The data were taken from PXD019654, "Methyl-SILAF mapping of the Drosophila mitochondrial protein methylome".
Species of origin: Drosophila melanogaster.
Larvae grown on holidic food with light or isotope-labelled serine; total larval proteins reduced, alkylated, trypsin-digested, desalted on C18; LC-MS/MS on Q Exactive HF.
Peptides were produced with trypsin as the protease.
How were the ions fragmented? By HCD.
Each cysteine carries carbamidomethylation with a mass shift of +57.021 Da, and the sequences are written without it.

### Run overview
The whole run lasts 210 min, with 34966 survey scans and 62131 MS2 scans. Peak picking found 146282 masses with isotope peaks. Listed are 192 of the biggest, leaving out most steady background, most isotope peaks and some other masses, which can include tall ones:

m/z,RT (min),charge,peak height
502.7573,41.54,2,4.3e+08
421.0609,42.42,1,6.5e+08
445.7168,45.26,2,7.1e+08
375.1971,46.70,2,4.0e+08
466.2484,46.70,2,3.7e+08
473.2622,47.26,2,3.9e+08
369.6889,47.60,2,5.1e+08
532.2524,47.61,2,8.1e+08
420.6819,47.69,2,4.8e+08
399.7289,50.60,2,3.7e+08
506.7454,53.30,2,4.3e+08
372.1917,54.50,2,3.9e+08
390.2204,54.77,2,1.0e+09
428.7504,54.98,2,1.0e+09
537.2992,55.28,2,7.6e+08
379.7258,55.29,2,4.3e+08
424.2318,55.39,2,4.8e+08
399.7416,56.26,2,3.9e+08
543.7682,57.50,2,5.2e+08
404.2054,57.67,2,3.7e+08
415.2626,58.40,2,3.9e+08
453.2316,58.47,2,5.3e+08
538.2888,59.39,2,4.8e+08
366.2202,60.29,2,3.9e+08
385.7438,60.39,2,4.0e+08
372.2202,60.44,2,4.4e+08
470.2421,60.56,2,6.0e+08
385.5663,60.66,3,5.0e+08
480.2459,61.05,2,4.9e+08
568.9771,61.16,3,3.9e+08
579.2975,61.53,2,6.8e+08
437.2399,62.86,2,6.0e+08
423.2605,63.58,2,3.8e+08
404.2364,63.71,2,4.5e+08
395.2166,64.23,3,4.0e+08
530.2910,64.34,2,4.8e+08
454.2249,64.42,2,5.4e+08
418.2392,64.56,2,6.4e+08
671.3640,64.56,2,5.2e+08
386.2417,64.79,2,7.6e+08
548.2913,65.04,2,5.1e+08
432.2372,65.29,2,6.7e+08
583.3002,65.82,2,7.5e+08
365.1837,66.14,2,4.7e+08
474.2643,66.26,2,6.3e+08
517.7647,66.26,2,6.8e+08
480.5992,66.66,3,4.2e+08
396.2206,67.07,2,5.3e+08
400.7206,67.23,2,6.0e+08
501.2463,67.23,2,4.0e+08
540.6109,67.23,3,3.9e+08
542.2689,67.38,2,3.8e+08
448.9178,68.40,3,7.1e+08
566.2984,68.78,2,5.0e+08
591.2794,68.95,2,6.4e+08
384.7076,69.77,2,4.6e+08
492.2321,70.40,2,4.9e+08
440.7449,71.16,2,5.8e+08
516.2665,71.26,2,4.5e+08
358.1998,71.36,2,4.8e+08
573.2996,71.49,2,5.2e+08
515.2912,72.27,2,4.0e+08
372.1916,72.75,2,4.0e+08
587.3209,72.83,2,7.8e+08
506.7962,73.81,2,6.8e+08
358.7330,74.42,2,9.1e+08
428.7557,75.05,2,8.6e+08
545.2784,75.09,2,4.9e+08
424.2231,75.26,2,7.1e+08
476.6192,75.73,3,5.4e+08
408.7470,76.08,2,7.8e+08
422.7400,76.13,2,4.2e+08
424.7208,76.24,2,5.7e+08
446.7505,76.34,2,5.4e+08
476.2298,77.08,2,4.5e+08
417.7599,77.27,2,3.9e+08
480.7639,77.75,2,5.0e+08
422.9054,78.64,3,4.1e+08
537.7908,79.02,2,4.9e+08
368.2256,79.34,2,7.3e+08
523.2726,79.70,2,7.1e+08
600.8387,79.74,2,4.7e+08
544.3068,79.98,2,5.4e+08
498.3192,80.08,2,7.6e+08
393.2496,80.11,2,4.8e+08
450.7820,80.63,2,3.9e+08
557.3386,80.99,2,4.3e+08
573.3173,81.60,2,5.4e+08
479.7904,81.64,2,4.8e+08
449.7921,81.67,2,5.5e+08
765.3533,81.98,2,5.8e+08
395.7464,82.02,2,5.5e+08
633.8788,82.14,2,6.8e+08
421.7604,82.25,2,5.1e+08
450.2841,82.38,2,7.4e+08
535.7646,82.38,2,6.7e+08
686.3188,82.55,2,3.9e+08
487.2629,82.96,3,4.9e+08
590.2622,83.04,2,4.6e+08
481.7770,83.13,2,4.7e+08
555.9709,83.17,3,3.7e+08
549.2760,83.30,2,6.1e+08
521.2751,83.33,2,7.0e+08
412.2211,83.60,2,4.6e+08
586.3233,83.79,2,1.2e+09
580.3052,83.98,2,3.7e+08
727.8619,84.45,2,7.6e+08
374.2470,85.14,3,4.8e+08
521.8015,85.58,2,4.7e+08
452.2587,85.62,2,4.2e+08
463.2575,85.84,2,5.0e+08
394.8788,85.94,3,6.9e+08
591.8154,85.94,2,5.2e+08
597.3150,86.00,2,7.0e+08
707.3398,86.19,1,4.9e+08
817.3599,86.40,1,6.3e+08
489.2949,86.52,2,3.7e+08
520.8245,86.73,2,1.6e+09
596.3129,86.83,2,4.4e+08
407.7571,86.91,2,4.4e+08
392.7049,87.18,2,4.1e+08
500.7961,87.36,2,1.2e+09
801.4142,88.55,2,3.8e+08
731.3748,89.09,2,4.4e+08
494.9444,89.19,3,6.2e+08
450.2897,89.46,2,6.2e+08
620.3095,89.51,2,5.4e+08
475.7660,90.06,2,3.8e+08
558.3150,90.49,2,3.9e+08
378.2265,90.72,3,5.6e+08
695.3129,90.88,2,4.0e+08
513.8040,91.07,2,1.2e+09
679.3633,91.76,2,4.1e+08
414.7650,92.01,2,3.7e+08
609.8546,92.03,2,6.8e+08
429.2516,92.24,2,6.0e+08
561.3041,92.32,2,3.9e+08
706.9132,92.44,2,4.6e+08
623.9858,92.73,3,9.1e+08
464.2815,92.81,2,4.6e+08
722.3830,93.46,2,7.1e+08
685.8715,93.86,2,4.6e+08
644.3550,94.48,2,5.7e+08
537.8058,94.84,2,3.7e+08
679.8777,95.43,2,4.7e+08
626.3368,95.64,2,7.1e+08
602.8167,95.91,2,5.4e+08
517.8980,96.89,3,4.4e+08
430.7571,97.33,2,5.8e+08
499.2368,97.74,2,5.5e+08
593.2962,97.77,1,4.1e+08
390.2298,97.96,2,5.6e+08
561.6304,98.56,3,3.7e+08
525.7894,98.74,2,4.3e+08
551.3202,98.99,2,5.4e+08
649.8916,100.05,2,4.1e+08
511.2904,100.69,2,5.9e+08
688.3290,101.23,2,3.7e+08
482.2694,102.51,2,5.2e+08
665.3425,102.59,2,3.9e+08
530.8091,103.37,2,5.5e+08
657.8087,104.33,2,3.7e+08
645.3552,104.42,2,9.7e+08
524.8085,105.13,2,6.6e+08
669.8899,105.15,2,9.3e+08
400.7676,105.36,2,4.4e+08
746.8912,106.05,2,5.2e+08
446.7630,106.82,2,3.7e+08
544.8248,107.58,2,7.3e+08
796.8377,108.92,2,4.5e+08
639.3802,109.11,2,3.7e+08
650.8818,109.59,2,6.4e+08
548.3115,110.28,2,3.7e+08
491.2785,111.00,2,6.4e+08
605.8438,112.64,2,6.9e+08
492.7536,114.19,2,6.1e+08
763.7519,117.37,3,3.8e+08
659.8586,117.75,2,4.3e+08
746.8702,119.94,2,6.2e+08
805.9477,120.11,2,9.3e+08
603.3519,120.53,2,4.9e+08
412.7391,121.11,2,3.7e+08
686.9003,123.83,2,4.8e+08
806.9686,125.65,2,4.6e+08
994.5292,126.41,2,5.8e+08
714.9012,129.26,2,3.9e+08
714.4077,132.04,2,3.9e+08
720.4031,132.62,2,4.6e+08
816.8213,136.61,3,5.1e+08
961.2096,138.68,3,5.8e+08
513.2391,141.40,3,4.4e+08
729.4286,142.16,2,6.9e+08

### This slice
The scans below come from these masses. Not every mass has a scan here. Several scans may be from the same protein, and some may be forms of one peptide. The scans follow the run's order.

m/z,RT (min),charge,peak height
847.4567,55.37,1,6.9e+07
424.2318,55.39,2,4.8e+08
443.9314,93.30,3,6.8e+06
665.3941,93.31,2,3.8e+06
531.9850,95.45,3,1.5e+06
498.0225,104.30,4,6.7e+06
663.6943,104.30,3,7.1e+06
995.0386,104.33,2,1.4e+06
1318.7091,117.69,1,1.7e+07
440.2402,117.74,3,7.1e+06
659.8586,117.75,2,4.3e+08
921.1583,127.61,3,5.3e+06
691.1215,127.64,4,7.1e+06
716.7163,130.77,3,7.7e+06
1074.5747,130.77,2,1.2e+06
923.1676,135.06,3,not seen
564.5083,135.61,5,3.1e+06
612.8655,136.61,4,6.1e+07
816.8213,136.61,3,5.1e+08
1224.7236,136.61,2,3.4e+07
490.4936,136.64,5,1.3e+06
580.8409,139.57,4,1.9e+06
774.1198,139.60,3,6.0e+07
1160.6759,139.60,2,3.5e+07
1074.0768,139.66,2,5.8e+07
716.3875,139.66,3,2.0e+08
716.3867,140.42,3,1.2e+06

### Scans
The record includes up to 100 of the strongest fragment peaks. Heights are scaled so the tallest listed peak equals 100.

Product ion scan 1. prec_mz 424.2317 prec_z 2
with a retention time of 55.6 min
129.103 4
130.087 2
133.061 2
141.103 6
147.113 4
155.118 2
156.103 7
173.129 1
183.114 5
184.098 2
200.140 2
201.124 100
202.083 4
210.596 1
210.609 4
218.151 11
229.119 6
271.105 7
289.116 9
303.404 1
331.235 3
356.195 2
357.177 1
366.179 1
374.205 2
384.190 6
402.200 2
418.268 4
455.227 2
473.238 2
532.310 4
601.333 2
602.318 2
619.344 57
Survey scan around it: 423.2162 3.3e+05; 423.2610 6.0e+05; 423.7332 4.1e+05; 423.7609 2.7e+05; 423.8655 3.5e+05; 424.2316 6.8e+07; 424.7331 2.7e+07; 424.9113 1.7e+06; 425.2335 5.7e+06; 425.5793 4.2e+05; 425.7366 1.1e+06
Peak identities:
ion	m/z
y1-H2O	129.103
y1-NH3	130.087
y1	147.113
y2-H2O	200.140
a2	201.124
int(SN)	202.083
y2	218.151
b2	229.119
int(SNS-H2O)	271.105
int(SNS)	289.116
y3	331.235
int(ISNS)	402.200
y4	418.268
y5	532.310
y6-H2O	601.333
y6-NH3	602.318
y6	619.344
Candidate peptides: {"DISNSIAK": "almost certain, 99%"}

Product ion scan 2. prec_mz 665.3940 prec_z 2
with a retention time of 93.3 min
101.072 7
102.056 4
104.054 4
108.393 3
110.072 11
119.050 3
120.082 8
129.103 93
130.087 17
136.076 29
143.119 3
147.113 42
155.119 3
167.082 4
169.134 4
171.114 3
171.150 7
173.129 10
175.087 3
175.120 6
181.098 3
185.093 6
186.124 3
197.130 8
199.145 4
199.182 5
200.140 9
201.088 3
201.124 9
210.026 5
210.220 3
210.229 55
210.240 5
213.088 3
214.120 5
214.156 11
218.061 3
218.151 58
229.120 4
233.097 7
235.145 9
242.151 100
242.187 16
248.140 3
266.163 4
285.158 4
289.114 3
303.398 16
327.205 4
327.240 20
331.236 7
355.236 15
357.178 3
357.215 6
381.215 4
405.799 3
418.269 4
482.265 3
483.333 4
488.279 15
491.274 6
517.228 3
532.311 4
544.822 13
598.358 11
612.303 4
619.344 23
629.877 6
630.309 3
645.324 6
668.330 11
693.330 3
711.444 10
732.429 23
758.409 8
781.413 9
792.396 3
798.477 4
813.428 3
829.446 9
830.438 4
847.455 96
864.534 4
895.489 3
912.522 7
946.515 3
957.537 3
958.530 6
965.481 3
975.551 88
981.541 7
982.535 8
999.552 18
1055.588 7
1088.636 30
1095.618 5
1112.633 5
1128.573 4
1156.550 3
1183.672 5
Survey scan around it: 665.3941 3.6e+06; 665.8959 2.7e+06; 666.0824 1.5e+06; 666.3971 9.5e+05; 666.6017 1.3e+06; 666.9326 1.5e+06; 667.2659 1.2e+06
Compared with scan 1, the neutral mass is about 482.32 Da heavier. The peaks in common include scan 1's y1, y2, y3, y4, y5 and y6. Moved by the same mass: scan 1's b2 to 711.444 (b7 here).
Peak identities:
ion	m/z
a2	101.072
y1-H2O	129.103
y1-NH3	130.087
int(GI-CO)	143.119
y1	147.113
int(GI)	171.114
y2-H2O	200.140
y2-NH3	201.124
a3	214.156
y2	218.151
int(DI)	229.120
b3	242.151
int(IK)	242.187
int(SNS)	289.114
a4	327.240
y3	331.236
b4	355.236
int(IKD)	357.215
y4	418.269
b5	483.333
y9++	488.279
b10-H2O++	491.274
y5	532.311
y10++	544.822
b6	598.358
y6	619.344
y12++	629.877
b7	711.444
y7	732.429
b8	798.477
y8-H2O	829.446
y8	847.455
b9-NH3	895.489
b9	912.522
y9-H2O	957.537
y9-NH3	958.530
y9	975.551
b10-H2O	981.541
b10	999.552
y10	1088.636
b11-NH3	1095.618
b11	1112.633
b12	1183.672
Candidate peptides: {"AGIIKDISNSIAK": "almost certain, 99%"}

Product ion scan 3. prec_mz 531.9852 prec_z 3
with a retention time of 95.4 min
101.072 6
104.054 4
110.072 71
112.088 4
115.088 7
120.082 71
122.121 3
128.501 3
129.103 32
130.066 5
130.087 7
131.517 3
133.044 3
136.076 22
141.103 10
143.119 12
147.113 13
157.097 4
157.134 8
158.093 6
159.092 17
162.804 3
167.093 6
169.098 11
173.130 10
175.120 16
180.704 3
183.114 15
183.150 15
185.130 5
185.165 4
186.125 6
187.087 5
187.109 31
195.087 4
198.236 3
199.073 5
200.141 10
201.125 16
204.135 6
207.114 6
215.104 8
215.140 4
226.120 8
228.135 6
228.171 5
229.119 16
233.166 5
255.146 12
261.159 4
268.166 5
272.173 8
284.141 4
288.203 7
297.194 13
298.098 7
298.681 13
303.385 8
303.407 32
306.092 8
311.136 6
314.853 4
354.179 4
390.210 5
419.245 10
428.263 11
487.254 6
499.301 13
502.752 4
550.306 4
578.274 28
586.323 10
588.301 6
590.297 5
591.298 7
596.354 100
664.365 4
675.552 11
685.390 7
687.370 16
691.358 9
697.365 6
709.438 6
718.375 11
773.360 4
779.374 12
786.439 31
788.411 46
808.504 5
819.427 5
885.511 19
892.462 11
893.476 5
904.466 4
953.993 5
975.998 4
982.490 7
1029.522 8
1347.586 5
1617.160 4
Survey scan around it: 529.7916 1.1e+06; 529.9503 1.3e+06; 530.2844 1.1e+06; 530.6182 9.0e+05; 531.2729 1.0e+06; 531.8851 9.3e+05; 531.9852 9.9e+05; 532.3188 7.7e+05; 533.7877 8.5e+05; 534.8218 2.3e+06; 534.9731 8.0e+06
Peak identities:
ion	m/z
Imm-R-NH3	112.088
y1-NH3	158.093
a2	173.130
y1	175.120
b2-H2O	183.114
y3++	186.125
b2	201.125
int(PAG)	226.120
b5-H2O++	228.135
y2-NH3	255.146
y2	272.173
y6++	298.681
y4	428.263
y5	499.301
b6	588.301
y6	596.354
b7	687.370
y7	709.438
b8	786.439
y8	808.504
b9	885.511
Candidate peptides: {"SLKGSDVVVIPAGVPR": "almost certain, 99%"}

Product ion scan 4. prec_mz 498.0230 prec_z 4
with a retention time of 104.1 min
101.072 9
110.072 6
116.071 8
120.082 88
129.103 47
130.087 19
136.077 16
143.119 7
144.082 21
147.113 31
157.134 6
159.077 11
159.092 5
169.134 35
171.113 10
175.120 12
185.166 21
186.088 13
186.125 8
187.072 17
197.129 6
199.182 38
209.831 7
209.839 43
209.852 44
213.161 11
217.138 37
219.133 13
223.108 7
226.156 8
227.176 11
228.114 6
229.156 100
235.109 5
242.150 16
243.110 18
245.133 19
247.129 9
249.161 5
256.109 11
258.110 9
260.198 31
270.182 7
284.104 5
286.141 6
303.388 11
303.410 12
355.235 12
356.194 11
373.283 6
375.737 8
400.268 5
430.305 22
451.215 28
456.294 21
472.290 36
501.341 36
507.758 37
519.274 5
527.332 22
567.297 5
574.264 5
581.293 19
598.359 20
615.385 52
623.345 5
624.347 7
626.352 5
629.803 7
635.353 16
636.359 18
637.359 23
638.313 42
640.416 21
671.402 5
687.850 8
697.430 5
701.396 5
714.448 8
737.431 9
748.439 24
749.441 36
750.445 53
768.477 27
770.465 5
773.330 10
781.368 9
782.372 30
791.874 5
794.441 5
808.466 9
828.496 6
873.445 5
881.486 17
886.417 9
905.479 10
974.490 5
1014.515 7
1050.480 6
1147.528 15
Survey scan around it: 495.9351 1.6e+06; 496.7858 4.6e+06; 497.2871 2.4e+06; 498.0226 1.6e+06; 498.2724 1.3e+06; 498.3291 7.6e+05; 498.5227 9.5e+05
Peak identities:
ion	m/z
Imm-F	120.082
y1-H2O	129.103
y1-NH3	130.087
y1	147.113
b2	226.156
int(AGI)	242.150
int(NAG)	243.110
y2	260.198
int(NAGI)	356.194
y3	373.283
y4	430.305
b8++	451.215
y5	501.341
b9++	507.758
b10++	581.293
y6-NH3	598.359
y6	615.385
b11-NH3++	629.803
b11++	638.313
b12++	687.850
y7-NH3	697.430
y7	714.448
y8	828.496
b9	1014.515
Candidate peptides: {"KPGMTRDDLFNVNAGIIK": "almost certain, 99%"}
Likely co-fragmented peptide: LIQLAPALR [z=2] - y1 175.120, b2 227.176, b3 355.235, y4 456.294, y5 527.332, y6 640.416, y7 768.477

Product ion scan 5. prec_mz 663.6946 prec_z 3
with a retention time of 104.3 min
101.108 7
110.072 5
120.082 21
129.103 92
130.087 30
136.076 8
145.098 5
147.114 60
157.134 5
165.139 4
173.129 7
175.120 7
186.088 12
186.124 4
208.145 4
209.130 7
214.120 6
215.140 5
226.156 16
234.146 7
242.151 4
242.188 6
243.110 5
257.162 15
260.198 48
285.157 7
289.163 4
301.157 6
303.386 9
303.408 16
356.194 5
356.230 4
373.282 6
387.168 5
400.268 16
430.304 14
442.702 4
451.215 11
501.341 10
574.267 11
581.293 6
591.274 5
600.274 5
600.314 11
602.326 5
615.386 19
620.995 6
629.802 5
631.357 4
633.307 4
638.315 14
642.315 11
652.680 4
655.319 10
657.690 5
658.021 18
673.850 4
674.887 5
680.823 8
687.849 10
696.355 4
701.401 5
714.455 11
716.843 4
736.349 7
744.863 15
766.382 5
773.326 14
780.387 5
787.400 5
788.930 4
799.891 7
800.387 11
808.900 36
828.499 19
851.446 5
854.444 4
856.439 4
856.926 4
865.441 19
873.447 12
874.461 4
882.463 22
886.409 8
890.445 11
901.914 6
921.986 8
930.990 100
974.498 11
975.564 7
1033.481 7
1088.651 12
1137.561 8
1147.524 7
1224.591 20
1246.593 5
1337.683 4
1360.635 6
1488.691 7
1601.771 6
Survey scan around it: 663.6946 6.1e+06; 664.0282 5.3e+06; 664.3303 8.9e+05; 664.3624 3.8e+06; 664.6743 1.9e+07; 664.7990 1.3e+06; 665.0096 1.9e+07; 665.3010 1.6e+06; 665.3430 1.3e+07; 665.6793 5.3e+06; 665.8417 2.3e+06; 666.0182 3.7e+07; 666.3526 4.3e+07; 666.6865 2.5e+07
Same neutral mass as scan 4, at another charge and at about the same time. Recurring here: that scan's y1, y2, y3, y4, y5, y6, y7 and y8.
Peak identities:
ion	m/z
a1	101.108
Imm-F	120.082
y1-H2O	129.103
y1-NH3	130.087
y1	147.114
int(NV-CO)	186.124
b2-H2O	208.145
b2-NH3	209.130
int(NV)	214.120
b2	226.156
int(AGI)	242.151
y2-H2O	242.188
int(NAG)	243.110
y2	260.198
int(NAGI)	356.194
y3	373.282
y4	430.304
b8-NH3++	442.702
b8++	451.215
y5	501.341
b10++	581.293
y6	615.386
y17+++	620.995
b11-NH3++	629.802
b11++	638.315
parent-H2O+++	657.690
parent-NH3+++	658.021
b12++	687.849
y7	714.455
b13++	744.863
b14++	780.387
b15-H2O++	799.891
b15-NH3++	800.387
b15++	808.900
y8	828.499
b16-H2O++	856.439
b16-NH3++	856.926
b16++	865.441
y16++	882.463
b17++	921.986
y17++	930.990
y9	975.564
y10	1088.651
Candidate peptides: {"KPGMTRDDLFNVNAGIIK": "almost certain, 99%"}
Likely co-fragmented peptide: AGGVVEAAISYTGDVSDPKR [z=3] - y1 175.120, b3 186.088, b4 285.157, y3 400.268, y5 602.326, y6 701.401, y8 873.447, y9 974.498, y10 1137.561, y11 1224.591, y12 1337.683

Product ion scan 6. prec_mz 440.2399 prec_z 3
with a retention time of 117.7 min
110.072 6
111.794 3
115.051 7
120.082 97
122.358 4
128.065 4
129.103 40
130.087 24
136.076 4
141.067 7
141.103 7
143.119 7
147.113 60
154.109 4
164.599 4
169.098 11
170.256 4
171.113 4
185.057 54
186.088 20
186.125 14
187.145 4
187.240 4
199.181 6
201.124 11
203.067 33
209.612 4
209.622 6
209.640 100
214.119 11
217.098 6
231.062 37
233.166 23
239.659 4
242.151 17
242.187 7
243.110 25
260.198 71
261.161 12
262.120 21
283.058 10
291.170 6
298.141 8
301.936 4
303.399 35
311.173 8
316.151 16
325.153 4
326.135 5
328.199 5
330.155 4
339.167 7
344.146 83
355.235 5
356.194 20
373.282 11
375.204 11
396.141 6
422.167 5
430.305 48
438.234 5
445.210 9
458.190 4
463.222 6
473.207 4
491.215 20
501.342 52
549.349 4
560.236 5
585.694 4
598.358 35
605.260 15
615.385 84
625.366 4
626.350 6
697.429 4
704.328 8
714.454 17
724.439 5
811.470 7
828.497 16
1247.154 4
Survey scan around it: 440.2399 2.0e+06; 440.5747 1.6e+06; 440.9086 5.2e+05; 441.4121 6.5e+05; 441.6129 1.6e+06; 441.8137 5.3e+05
Against scan 5, the neutral mass is about 670.36 Da lighter. The peaks in common include scan 5's y1, y2, y3, y4, y5, y6, y7 and y8.
Peak identities:
ion	m/z
Imm-F	120.082
y1-H2O	129.103
y1-NH3	130.087
int(GI-CO)	143.119
y1	147.113
int(GI)	171.113
int(NA)	186.088
int(NV-CO)	186.125
y3++	187.145
a2	203.067
int(NV)	214.119
b2	231.062
int(LF-CO)	233.166
int(AGI)	242.151
y2-H2O	242.187
int(NAG)	243.110
y2	260.198
int(LF)	261.161
int(FN)	262.120
a3	316.151
b3-H2O	326.135
b3	344.146
int(AGII)	355.235
int(NAGI)	356.194
y3	373.282
int(LFN)	375.204
y4	430.305
a4	463.222
b4-H2O	473.207
b4	491.215
y5	501.342
y6-NH3	598.358
b5	605.260
y6	615.385
y7-NH3	697.429
b6	704.328
y7	714.454
y8-NH3	811.470
y8	828.497
Candidate peptides: {"DDLFNVNAGIIK": "almost certain, 99%"}

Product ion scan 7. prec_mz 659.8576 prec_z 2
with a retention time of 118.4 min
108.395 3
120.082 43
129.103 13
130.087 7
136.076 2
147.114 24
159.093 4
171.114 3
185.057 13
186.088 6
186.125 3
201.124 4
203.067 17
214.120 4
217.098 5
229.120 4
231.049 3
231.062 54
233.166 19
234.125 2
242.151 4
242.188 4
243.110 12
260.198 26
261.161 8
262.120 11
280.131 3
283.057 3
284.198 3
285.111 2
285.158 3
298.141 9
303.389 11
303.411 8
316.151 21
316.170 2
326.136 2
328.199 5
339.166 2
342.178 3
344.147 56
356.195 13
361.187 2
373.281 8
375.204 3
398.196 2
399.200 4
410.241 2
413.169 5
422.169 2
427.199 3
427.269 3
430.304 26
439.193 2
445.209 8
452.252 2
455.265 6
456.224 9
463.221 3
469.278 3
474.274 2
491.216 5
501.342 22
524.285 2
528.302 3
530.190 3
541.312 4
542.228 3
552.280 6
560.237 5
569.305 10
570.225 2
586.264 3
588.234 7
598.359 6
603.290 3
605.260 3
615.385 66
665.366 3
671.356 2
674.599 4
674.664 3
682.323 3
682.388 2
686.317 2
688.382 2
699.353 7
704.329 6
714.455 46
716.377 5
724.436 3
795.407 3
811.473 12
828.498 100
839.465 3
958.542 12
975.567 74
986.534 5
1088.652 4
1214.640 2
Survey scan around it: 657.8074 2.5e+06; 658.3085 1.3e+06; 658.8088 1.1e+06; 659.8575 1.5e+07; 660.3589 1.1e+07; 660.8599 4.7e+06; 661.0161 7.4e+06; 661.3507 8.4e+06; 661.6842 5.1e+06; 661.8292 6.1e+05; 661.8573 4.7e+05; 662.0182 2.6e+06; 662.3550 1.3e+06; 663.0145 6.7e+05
The same neutral mass as scan 6, in a different charge state. Recurring here: scan 6's y1, y2, y3, y4, y5, y6, y7 and y8.
Peak identities:
ion	m/z
Imm-F	120.082
y1-H2O	129.103
y1-NH3	130.087
y1	147.114
int(GI)	171.114
int(NA)	186.088
int(NV-CO)	186.125
int(DL-CO)	201.124
a2	203.067
int(NV)	214.120
int(DL)	229.120
b2	231.062
int(LF-CO)	233.166
int(FN-CO)	234.125
int(AGI)	242.151
y2-H2O	242.188
int(NAG)	243.110
y2	260.198
int(LF)	261.161
int(FN)	262.120
int(GII)	284.198
int(VNA)	285.158
a3	316.151
b3-H2O	326.136
int(VNAG)	342.178
b3	344.147
int(NAGI)	356.195
int(FNV)	361.187
y3	373.281
int(LFN)	375.204
int(NVNA)	399.200
y4	430.304
a4	463.221
int(LFNV)	474.274
b4	491.216
y5	501.342
b5-NH3	588.234
y6-NH3	598.359
b5	605.260
y6	615.385
b6-H2O	686.317
b6	704.329
y7	714.455
y8-NH3	811.473
y8	828.498
y9-NH3	958.542
y9	975.567
y10	1088.652
Candidate peptides: {"DDLFNVNAGIIK": "almost certain, 99%"}

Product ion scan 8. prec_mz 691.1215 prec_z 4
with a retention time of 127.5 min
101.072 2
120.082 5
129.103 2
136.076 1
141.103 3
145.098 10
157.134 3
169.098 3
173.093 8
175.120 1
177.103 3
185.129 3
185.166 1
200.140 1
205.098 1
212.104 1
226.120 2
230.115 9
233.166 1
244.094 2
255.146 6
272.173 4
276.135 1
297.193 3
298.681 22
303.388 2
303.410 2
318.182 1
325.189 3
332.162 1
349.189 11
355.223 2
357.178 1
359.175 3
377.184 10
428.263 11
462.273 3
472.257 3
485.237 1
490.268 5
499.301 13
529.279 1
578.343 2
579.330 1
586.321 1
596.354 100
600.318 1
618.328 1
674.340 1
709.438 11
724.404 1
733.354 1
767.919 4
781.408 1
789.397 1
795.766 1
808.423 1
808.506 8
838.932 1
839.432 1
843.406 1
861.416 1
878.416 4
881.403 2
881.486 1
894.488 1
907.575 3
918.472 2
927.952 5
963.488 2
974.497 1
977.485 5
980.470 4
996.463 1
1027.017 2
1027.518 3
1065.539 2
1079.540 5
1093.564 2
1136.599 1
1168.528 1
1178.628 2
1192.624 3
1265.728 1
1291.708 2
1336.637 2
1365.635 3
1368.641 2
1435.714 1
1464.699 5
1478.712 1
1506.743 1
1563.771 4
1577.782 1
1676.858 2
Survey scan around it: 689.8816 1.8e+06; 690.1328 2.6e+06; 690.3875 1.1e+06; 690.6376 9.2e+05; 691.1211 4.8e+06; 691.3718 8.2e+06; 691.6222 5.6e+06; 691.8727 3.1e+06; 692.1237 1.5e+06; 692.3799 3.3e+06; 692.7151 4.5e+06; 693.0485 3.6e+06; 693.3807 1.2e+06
Against scan 3, the neutral mass is about 1167.52 Da heavier. The peaks in common include that scan's y1, y2, y4, y5, y6, y6++, y7 and y8. Shifted by that mass: that scan's b2 to 1368.641 (b14 here).
Peak identities:
ion	m/z
Imm-Q	101.072
Imm-F	120.082
int(PA-CO)	141.103
a2	145.098
int(PA)	169.098
b2	173.093
y1	175.120
int(GF-CO)	177.103
int(GF)	205.098
b3-H2O	212.104
int(PAG)	226.120
b3	230.115
int(DQ)	244.094
y2-NH3	255.146
y2	272.173
int(AGF)	276.135
y6++	298.681
int(GFI)	318.182
int(PAGV)	325.189
a4	349.189
y7++	355.223
int(DQL)	357.178
b4-H2O	359.175
b4	377.184
y4	428.263
a5	462.273
b5-H2O	472.257
b5	490.268
y5	499.301
b6-H2O	529.279
y6-NH3	579.330
y6	596.354
b7-H2O	600.318
b7	618.328
y7	709.438
b8	733.354
y24+++	795.766
y8	808.506
b9-H2O	843.406
b9	861.416
b18++	878.416
y18++	894.488
y9	907.575
b19++	927.952
b10	974.497
b20++	977.485
b21++	1027.017
b21++ isotope	1027.518
y23++	1136.599
b12	1168.528
y13	1265.728
b14	1368.641
Candidate peptides: {"TAGFIGADQLGDSLKGSDVVVIPAGVPR + a sodium ion in place of a proton (+21.982 Da) (site open)": "highly likely, 90%"}

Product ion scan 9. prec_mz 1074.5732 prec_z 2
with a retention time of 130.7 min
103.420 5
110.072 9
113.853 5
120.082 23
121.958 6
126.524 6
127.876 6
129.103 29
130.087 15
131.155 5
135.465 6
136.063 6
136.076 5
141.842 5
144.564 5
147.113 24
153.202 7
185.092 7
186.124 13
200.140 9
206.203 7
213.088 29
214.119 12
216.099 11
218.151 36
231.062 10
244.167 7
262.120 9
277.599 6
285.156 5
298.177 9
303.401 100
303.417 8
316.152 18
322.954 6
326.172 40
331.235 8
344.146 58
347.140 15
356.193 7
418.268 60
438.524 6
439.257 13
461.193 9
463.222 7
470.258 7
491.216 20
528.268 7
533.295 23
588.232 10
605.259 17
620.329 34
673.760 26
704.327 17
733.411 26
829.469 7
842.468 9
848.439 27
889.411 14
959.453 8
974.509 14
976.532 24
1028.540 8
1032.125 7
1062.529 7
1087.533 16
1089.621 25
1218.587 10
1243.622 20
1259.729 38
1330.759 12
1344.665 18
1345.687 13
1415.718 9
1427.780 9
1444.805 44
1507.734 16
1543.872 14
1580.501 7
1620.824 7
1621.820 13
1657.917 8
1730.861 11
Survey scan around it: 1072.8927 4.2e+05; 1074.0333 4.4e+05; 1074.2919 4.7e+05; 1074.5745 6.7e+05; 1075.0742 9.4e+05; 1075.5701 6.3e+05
Relative to scan 2, this peptide measures about 818.36 Da heavier. The peaks in common include scan 2's y1, y2, y3 and y4. Moved by the same mass: that scan's b9 to 1730.861 (b16 here).
Peak identities:
ion	m/z
Imm-F	120.082
y1-H2O	129.103
y1-NH3	130.087
y1	147.113
int(NV-CO)	186.124
y2-H2O	200.140
int(NV)	214.119
y2	218.151
b2	231.062
int(FN)	262.120
int(VNA)	285.156
a3	316.152
y3	331.235
b3	344.146
int(NAGI)	356.193
y4	418.268
a4	463.222
b4	491.216
y5	533.295
b5-NH3	588.232
b5	605.259
y6	620.329
b6	704.327
y7	733.411
y16++	829.469
y8	848.439
b8	889.411
y9	976.532
y10	1089.621
y12	1259.729
y13	1330.759
b13	1415.718
y14-NH3	1427.780
y14	1444.805
y15	1543.872
y16	1657.917
b16	1730.861
Candidate peptides: {"DDLFNVNAGIIKDISN(+0.98)SIAK": "almost certain, 99%"}

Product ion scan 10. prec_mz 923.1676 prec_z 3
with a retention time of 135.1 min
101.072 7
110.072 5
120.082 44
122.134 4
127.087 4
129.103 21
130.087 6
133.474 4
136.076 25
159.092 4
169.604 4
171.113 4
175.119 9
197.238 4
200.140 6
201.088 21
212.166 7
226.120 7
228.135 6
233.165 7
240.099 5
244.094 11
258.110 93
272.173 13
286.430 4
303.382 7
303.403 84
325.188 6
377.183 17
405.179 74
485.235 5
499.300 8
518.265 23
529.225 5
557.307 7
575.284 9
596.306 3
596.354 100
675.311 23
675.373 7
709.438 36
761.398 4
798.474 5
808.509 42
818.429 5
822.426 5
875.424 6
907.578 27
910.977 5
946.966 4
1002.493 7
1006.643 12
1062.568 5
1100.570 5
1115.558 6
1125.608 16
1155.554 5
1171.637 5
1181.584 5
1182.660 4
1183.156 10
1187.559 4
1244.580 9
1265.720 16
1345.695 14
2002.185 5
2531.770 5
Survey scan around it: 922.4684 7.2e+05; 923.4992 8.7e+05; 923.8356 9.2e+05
Relative to scan 8, the neutral mass is about 6.02 Da heavier. Shared peaks include that scan's y1, y2, y5, y6, y7, y8, y9 and y13.
Peak identities:
ion	m/z
Imm-Q	101.072
Imm-F	120.082
int(IG)	171.113
y1	175.119
b2	201.088
int(PAG)	226.120
int(AGV)	228.135
b3-H2O	240.099
int(DQ)	244.094
b3	258.110
y2	272.173
int(PAGV)	325.188
a4	377.183
b4	405.179
y5	499.300
b5	518.265
b6	575.284
y6	596.354
y7	709.438
y8	808.509
y9	907.578
b10	1002.493
y10	1006.643
y23++	1125.608
y13	1265.720
Candidate peptides: {"(+27.99)-TAGFIGADQLGDSLKGSDVVVIPAGVPR": "highly likely, 90%"}

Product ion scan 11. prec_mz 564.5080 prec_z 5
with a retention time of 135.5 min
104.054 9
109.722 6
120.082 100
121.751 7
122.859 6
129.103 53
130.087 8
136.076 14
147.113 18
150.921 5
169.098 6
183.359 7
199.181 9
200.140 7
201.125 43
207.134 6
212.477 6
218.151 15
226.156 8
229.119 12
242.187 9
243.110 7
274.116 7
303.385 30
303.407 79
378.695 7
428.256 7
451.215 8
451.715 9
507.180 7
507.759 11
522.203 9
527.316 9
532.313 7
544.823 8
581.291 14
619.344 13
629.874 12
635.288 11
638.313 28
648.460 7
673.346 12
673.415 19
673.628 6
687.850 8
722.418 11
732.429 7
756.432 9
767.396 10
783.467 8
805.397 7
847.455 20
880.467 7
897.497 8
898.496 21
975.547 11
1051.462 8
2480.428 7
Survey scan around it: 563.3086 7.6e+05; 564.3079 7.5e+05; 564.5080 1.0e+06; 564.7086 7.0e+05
Peak identities:
ion	m/z
Imm-M	104.054
Imm-F	120.082
y1-H2O	129.103
y1-NH3	130.087
y1	147.113
y2-H2O	200.140
y2-NH3	201.125
y2	218.151
b2	226.156
int(DL)	229.119
int(IK)	242.187
int(NAG)	243.110
b8++	451.215
b8++ isotope	451.715
b9++	507.759
y5	532.313
y10++	544.823
b10++	581.291
y6	619.344
y12++	629.874
b11++	638.313
b12++	687.850
y14++	722.418
y7	732.429
y8	847.455
y9	975.547
Candidate peptides: {"KPGMTRDDLFNVNAGIIKDISNSIAK isolated at M+1": "almost certain, 99%"}

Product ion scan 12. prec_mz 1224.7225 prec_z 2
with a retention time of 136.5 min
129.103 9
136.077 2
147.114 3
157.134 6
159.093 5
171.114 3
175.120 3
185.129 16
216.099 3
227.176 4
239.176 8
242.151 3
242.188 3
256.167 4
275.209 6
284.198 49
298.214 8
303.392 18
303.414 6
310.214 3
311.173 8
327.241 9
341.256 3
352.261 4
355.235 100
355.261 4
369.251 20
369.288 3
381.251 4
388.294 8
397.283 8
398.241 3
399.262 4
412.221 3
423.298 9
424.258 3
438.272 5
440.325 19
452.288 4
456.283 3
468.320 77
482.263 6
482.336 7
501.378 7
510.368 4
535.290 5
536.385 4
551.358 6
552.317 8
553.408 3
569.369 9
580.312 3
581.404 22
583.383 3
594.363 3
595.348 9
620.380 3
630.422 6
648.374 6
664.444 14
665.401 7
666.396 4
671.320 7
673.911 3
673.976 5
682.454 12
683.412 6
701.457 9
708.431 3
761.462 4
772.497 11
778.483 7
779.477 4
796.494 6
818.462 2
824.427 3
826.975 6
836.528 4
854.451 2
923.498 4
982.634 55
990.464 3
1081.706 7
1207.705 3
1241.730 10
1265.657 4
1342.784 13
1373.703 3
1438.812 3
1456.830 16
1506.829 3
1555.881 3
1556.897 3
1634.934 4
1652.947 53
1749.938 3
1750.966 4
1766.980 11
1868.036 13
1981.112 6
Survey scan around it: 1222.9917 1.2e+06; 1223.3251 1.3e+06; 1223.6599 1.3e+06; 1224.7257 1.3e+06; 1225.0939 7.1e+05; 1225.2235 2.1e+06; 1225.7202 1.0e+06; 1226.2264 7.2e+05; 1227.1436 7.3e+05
Peak identities:
ion	m/z
y1-H2O	129.103
y1	147.114
a2	157.134
int(VA)	171.114
b2	185.129
int(TN)	216.099
int(II)	227.176
int(LK)	242.188
int(IAA)	256.167
y2	275.209
b3	284.198
int(AII)	298.214
int(VPI)	310.214
int(NPV)	311.173
a4	327.241
b4	355.235
int(VPIA)	381.251
y3	388.294
int(LVAI)	397.283
int(AIIT)	399.262
int(TNPV)	412.221
a5	440.325
b5	468.320
int(PIAAE)	482.263
y4	501.378
a6	553.408
b6	581.404
int(PIAAEI)	595.348
y5	630.422
b7-H2O	664.444
int(PVNTCV)	671.320
b7	682.454
y6	701.457
y7	772.497
b8-H2O	778.483
b8-NH3	779.477
b8	796.494
y15-NH3++	818.462
y15++	826.975
y9	982.634
y10	1081.706
b12	1207.705
y11	1241.730
y12	1342.784
y13-H2O	1438.812
y13	1456.830
y14	1555.881
y14 isotope	1556.897
y15-H2O	1634.934
y15	1652.947
y16	1766.980
y17	1868.036
y18	1981.112
Candidate peptides: {"ALVAIITNPVNTCVPIAAEILKK": "almost certain, 99%"}

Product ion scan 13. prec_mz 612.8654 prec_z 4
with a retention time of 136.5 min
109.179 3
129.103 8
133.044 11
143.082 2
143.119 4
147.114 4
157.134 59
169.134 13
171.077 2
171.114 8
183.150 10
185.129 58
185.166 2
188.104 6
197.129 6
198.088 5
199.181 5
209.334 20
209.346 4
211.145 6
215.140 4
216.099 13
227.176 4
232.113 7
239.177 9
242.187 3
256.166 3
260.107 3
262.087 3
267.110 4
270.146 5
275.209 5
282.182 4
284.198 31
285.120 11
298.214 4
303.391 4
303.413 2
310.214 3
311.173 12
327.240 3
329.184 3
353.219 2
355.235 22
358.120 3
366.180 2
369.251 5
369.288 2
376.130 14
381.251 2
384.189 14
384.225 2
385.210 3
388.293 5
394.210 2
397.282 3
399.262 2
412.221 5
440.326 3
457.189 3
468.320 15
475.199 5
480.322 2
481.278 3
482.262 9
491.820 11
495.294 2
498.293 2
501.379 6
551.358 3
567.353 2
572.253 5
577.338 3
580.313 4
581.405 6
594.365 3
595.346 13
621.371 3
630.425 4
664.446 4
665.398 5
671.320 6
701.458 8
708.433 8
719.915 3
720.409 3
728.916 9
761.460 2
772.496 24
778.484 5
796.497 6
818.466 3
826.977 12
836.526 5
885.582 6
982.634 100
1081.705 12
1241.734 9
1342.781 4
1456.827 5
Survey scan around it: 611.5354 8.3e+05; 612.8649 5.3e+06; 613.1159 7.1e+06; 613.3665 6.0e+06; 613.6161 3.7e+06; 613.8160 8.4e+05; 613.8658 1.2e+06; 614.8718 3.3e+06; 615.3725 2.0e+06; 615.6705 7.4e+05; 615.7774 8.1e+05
Same neutral mass as scan 12, at another charge and at about the same time. The peaks in common include scan 12's y6, y7, y9, y10, y11, y12, y13 and y15++.
Peak identities:
ion	m/z
y1-H2O	129.103
Imm-C(cam)	133.044
int(AA)	143.082
int(VA-CO)	143.119
y1	147.114
a2	157.134
int(PV-CO)	169.134
int(VA)	171.114
int(PI-CO)	183.150
b2	185.129
int(TN-CO)	188.104
int(PV)	197.129
int(TN-H2O)	198.088
int(II-CO)	199.181
int(PI)	211.145
int(IT)	215.140
int(TN)	216.099
int(II)	227.176
int(CV-CO)	232.113
int(LK)	242.187
int(IAA)	256.166
int(CV)	260.107
int(TC)	262.087
y2	275.209
int(PIA)	282.182
b3	284.198
int(AII)	298.214
int(VPI)	310.214
int(NPV)	311.173
a4	327.240
int(ITN)	329.184
int(PIAA)	353.219
b4	355.235
int(NTC-H2O)	358.120
int(NTC)	376.130
int(VPIA)	381.251
int(IAAE)	385.210
y3	388.293
int(LVAI)	397.282
int(AIIT)	399.262
int(TNPV)	412.221
a5	440.326
b5	468.320
int(VNTC)	475.199
int(PIAAE)	482.262
y9++	491.820
y4	501.379
int(PVNTC)	572.253
b6	581.405
int(PIAAEI)	595.346
y11++	621.371
y5	630.425
b7-H2O	664.446
int(PVNTCV)	671.320
y6	701.458
y13-H2O++	719.915
y13-NH3++	720.409
y13++	728.916
y7	772.496
b8-H2O	778.484
b8	796.497
y15-NH3++	818.466
y15++	826.977
y8	885.582
y9	982.634
y10	1081.705
y11	1241.734
y12	1342.781
y13	1456.827
Candidate peptides: {"ALVAIITNPVNTCVPIAAEILKK": "almost certain, 99%"}

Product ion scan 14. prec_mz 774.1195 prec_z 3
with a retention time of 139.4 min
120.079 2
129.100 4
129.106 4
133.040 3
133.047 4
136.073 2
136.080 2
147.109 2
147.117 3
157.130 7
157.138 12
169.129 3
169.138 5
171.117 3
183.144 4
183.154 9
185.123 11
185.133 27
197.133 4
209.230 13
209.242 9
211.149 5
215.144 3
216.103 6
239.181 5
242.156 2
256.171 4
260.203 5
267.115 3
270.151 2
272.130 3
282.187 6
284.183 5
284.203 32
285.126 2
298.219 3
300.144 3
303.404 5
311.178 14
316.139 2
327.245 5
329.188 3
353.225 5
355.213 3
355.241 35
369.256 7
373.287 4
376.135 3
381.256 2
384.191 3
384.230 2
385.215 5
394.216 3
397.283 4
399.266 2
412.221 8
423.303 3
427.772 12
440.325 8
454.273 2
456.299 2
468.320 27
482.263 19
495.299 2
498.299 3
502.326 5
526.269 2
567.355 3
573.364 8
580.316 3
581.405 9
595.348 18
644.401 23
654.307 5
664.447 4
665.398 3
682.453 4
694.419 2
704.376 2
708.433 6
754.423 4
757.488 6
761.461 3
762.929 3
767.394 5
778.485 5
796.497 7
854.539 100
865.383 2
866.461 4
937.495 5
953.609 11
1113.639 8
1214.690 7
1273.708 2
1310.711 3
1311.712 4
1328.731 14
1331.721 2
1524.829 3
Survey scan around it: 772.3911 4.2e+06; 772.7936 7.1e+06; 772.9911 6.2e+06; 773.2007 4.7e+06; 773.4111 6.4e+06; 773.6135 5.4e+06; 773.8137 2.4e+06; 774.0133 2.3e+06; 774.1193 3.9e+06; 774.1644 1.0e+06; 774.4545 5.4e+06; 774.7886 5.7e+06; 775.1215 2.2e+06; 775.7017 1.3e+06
Compared with scan 12, this peptide measures about 128.09 Da lighter. Shared peaks include that scan's b5, b6, b7 and b8. Shifted by that mass: that scan's y5 to 502.326 (y4 here), y6 to 573.364 (y5 here), y7 to 644.401 (y6 here), y9 to 854.539 (y8 here), y10 to 953.609 (y9 here).
Peak identities:
ion	m/z
int(LVAI)	397.283
int(TNPV)	412.221
y8++	427.772
a5	440.325
b5	468.320
int(PIAAE)	482.263
y4	502.326
y5	573.364
b6	581.405
int(PIAAEI)	595.348
y6	644.401
b7-H2O	664.447
b7	682.453
y14-NH3++	754.423
y7	757.488
y14++	762.929
b8-H2O	778.485
b8	796.497
y8	854.539
y9	953.609
y10	1113.639
y11	1214.690
y12-H2O	1310.711
y12-NH3	1311.712
y12	1328.731
Candidate peptides: {"ALVAIITNPVNTCVPIAAEILK": "almost certain, 99%"}

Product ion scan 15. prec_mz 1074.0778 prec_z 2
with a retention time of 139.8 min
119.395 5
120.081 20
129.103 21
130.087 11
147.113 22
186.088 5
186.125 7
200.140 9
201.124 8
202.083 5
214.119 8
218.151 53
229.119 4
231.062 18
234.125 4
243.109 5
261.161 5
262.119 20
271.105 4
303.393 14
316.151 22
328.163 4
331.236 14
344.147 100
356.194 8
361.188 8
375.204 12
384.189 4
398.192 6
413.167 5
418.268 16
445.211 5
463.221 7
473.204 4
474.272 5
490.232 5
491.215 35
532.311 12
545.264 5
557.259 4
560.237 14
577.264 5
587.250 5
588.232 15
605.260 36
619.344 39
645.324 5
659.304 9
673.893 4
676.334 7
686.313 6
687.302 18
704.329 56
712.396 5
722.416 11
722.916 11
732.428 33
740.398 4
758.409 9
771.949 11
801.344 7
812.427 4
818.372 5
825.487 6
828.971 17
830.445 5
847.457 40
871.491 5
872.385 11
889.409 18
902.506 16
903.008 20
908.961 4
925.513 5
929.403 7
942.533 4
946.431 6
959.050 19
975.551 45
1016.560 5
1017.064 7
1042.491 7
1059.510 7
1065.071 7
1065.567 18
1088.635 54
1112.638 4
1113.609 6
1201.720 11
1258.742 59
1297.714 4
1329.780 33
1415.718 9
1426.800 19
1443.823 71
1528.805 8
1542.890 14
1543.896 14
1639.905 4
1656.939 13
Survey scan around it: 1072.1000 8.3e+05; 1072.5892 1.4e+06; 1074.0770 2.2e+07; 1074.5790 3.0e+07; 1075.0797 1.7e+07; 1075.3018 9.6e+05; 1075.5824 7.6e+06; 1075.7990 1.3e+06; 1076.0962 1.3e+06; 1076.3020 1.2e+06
Compared with scan 9, this peptide measures about 0.99 Da lighter. The peaks in common include scan 9's b5, b6, b8, b13, y1, y2, y3 and y4. Shifted by that mass: scan 9's y5 to 532.311, y6 to 619.344, y7 to 732.428, y8 to 847.457, y9 to 975.551.
Peak identities:
ion	m/z
Imm-F	120.081
y1-H2O	129.103
y1-NH3	130.087
y1	147.113
int(NA)	186.088
int(NV-CO)	186.125
y2-H2O	200.140
y2-NH3	201.124
int(SN)	202.083
int(NV)	214.119
y2	218.151
int(DL)	229.119
b2	231.062
int(FN-CO)	234.125
int(NAG)	243.109
int(LF)	261.161
int(FN)	262.119
a3	316.151
int(NVN)	328.163
y3	331.236
b3	344.147
int(NAGI)	356.194
int(FNV)	361.188
int(LFN)	375.204
y4	418.268
a4	463.221
b4-H2O	473.204
int(LFNV)	474.272
int(DLFN)	490.232
b4	491.215
y5	532.311
a5	577.264
b5-H2O	587.250
b5-NH3	588.232
b5	605.260
y6	619.344
a6	676.334
b6-H2O	686.313
b6-NH3	687.302
b6	704.329
y14++	722.416
y14++ isotope	722.916
y7	732.428
y15++	771.949
b7-NH3	801.344
b7	818.372
y16++	828.971
y8	847.457
b8-NH3	872.385
b8	889.409
y17++	902.506
y17++ isotope	903.008
b17++	908.961
b9-NH3	929.403
b9	946.431
y18++	959.050
y9	975.551
y19++	1016.560
y19++ isotope	1017.064
b10-NH3	1042.491
b10	1059.510
parent-H2O++	1065.071
parent-NH3++	1065.567
y10	1088.635
y11	1201.720
y12	1258.742
y13	1329.780
b13	1415.718
y14-NH3	1426.800
y14	1443.823
b14	1528.805
y15	1542.890
y15 isotope	1543.896
y16-NH3	1639.905
y16	1656.939
Candidate peptides: {"DDLFNVNAGIIKDISNSIAK": "almost certain, 99%"}

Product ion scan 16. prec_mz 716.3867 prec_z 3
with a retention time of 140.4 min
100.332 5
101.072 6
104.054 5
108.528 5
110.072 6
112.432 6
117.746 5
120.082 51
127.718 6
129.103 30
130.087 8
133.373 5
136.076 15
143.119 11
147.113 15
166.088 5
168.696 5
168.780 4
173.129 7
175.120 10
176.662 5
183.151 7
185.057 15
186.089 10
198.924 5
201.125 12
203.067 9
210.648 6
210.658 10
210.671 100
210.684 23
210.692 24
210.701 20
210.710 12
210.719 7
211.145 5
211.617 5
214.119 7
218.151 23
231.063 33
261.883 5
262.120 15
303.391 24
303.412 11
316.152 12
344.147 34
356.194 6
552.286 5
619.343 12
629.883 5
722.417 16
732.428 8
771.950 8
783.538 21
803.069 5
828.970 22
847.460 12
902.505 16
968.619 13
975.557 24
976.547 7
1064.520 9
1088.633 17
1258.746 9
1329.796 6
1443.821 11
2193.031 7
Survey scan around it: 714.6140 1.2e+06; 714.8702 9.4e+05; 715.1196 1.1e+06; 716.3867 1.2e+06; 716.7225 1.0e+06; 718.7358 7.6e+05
The same neutral mass as scan 15, at another charge. The peaks in common include scan 15's y9, y10, y12, y14, y14++, y15++, y16++ and y17++.
Peak identities:
ion	m/z
Imm-F	120.082
y1-H2O	129.103
y1-NH3	130.087
y1	147.113
int(NA)	186.089
y2-NH3	201.125
a2	203.067
int(NV)	214.119
y2	218.151
b2	231.063
int(FN)	262.120
a3	316.152
b3	344.147
int(NAGI)	356.194
y6	619.343
y14++	722.417
y7	732.428
y15++	771.950
y16++	828.970
y8	847.460
y17++	902.505
y9	975.557
y10	1088.633
y12	1258.746
y14	1443.821
Candidate peptides: {"DDLFNVNAGIIKDISNSIAK": "almost certain, 99%"}

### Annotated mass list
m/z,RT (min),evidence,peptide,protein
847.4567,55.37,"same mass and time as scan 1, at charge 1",DISNSIAK,Mdh2
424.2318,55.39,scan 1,DISNSIAK,Mdh2
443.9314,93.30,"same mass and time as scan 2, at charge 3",AGIIKDISNSIAK,Mdh2
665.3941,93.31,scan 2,AGIIKDISNSIAK,Mdh2
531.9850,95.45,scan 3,SLKGSDVVVIPAGVPR,Mdh2
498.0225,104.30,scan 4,KPGMTRDDLFNVNAGIIK,Mdh2
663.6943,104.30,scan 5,KPGMTRDDLFNVNAGIIK,Mdh2
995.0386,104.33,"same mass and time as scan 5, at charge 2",KPGMTRDDLFNVNAGIIK,Mdh2
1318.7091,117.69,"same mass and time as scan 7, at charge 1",DDLFNVNAGIIK,Mdh2
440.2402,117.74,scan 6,DDLFNVNAGIIK,Mdh2
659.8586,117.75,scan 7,DDLFNVNAGIIK,Mdh2
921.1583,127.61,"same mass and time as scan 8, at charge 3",TAGFIGADQLGDSLKGSDVVVIPAGVPR with a sodium ion in place of a proton (+21.982 Da); the site is not settled,Mdh2
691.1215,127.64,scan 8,"TAGFIGADQLGDSLKGSDVVVIPAGVPR and a sodium ion in place of a proton (+21.982 Da), position not fixed by the fragments",Mdh2
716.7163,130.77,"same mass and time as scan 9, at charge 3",DDLFNVNAGIIKDISN(+0.98)SIAK,Mdh2
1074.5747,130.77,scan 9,DDLFNVNAGIIKDISN(+0.98)SIAK,Mdh2
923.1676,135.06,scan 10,(+27.99)-TAGFIGADQLGDSLKGSDVVVIPAGVPR,Mdh2
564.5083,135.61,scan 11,KPGMTRDDLFNVNAGIIKDISNSIAK isolated at M+1,Mdh2
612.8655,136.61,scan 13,ALVAIITNPVNTCVPIAAEILKK,Mdh2
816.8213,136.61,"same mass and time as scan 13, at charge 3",ALVAIITNPVNTCVPIAAEILKK,Mdh2
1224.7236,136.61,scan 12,ALVAIITNPVNTCVPIAAEILKK,Mdh2
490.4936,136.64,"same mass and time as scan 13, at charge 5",ALVAIITNPVNTCVPIAAEILKK,Mdh2
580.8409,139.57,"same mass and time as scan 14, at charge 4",ALVAIITNPVNTCVPIAAEILK,Mdh2
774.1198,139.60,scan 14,ALVAIITNPVNTCVPIAAEILK,Mdh2
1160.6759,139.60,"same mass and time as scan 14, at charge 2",ALVAIITNPVNTCVPIAAEILK,Mdh2
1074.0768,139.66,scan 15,DDLFNVNAGIIKDISNSIAK,Mdh2
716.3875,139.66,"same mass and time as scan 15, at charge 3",DDLFNVNAGIIKDISNSIAK,Mdh2
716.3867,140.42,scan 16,DDLFNVNAGIIKDISNSIAK,Mdh2

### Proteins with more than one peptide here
- Scans 1, 2, 3, 4, 5, 6, 7, 8, 9, 10, 11, 12, 13, 14, 15 and 16: 10 peptides of Malate dehydrogenase, mitochondrial (Mdh2, Q9VEB1). These scans cover residues 77-130 and 135-157 of its 336 residues.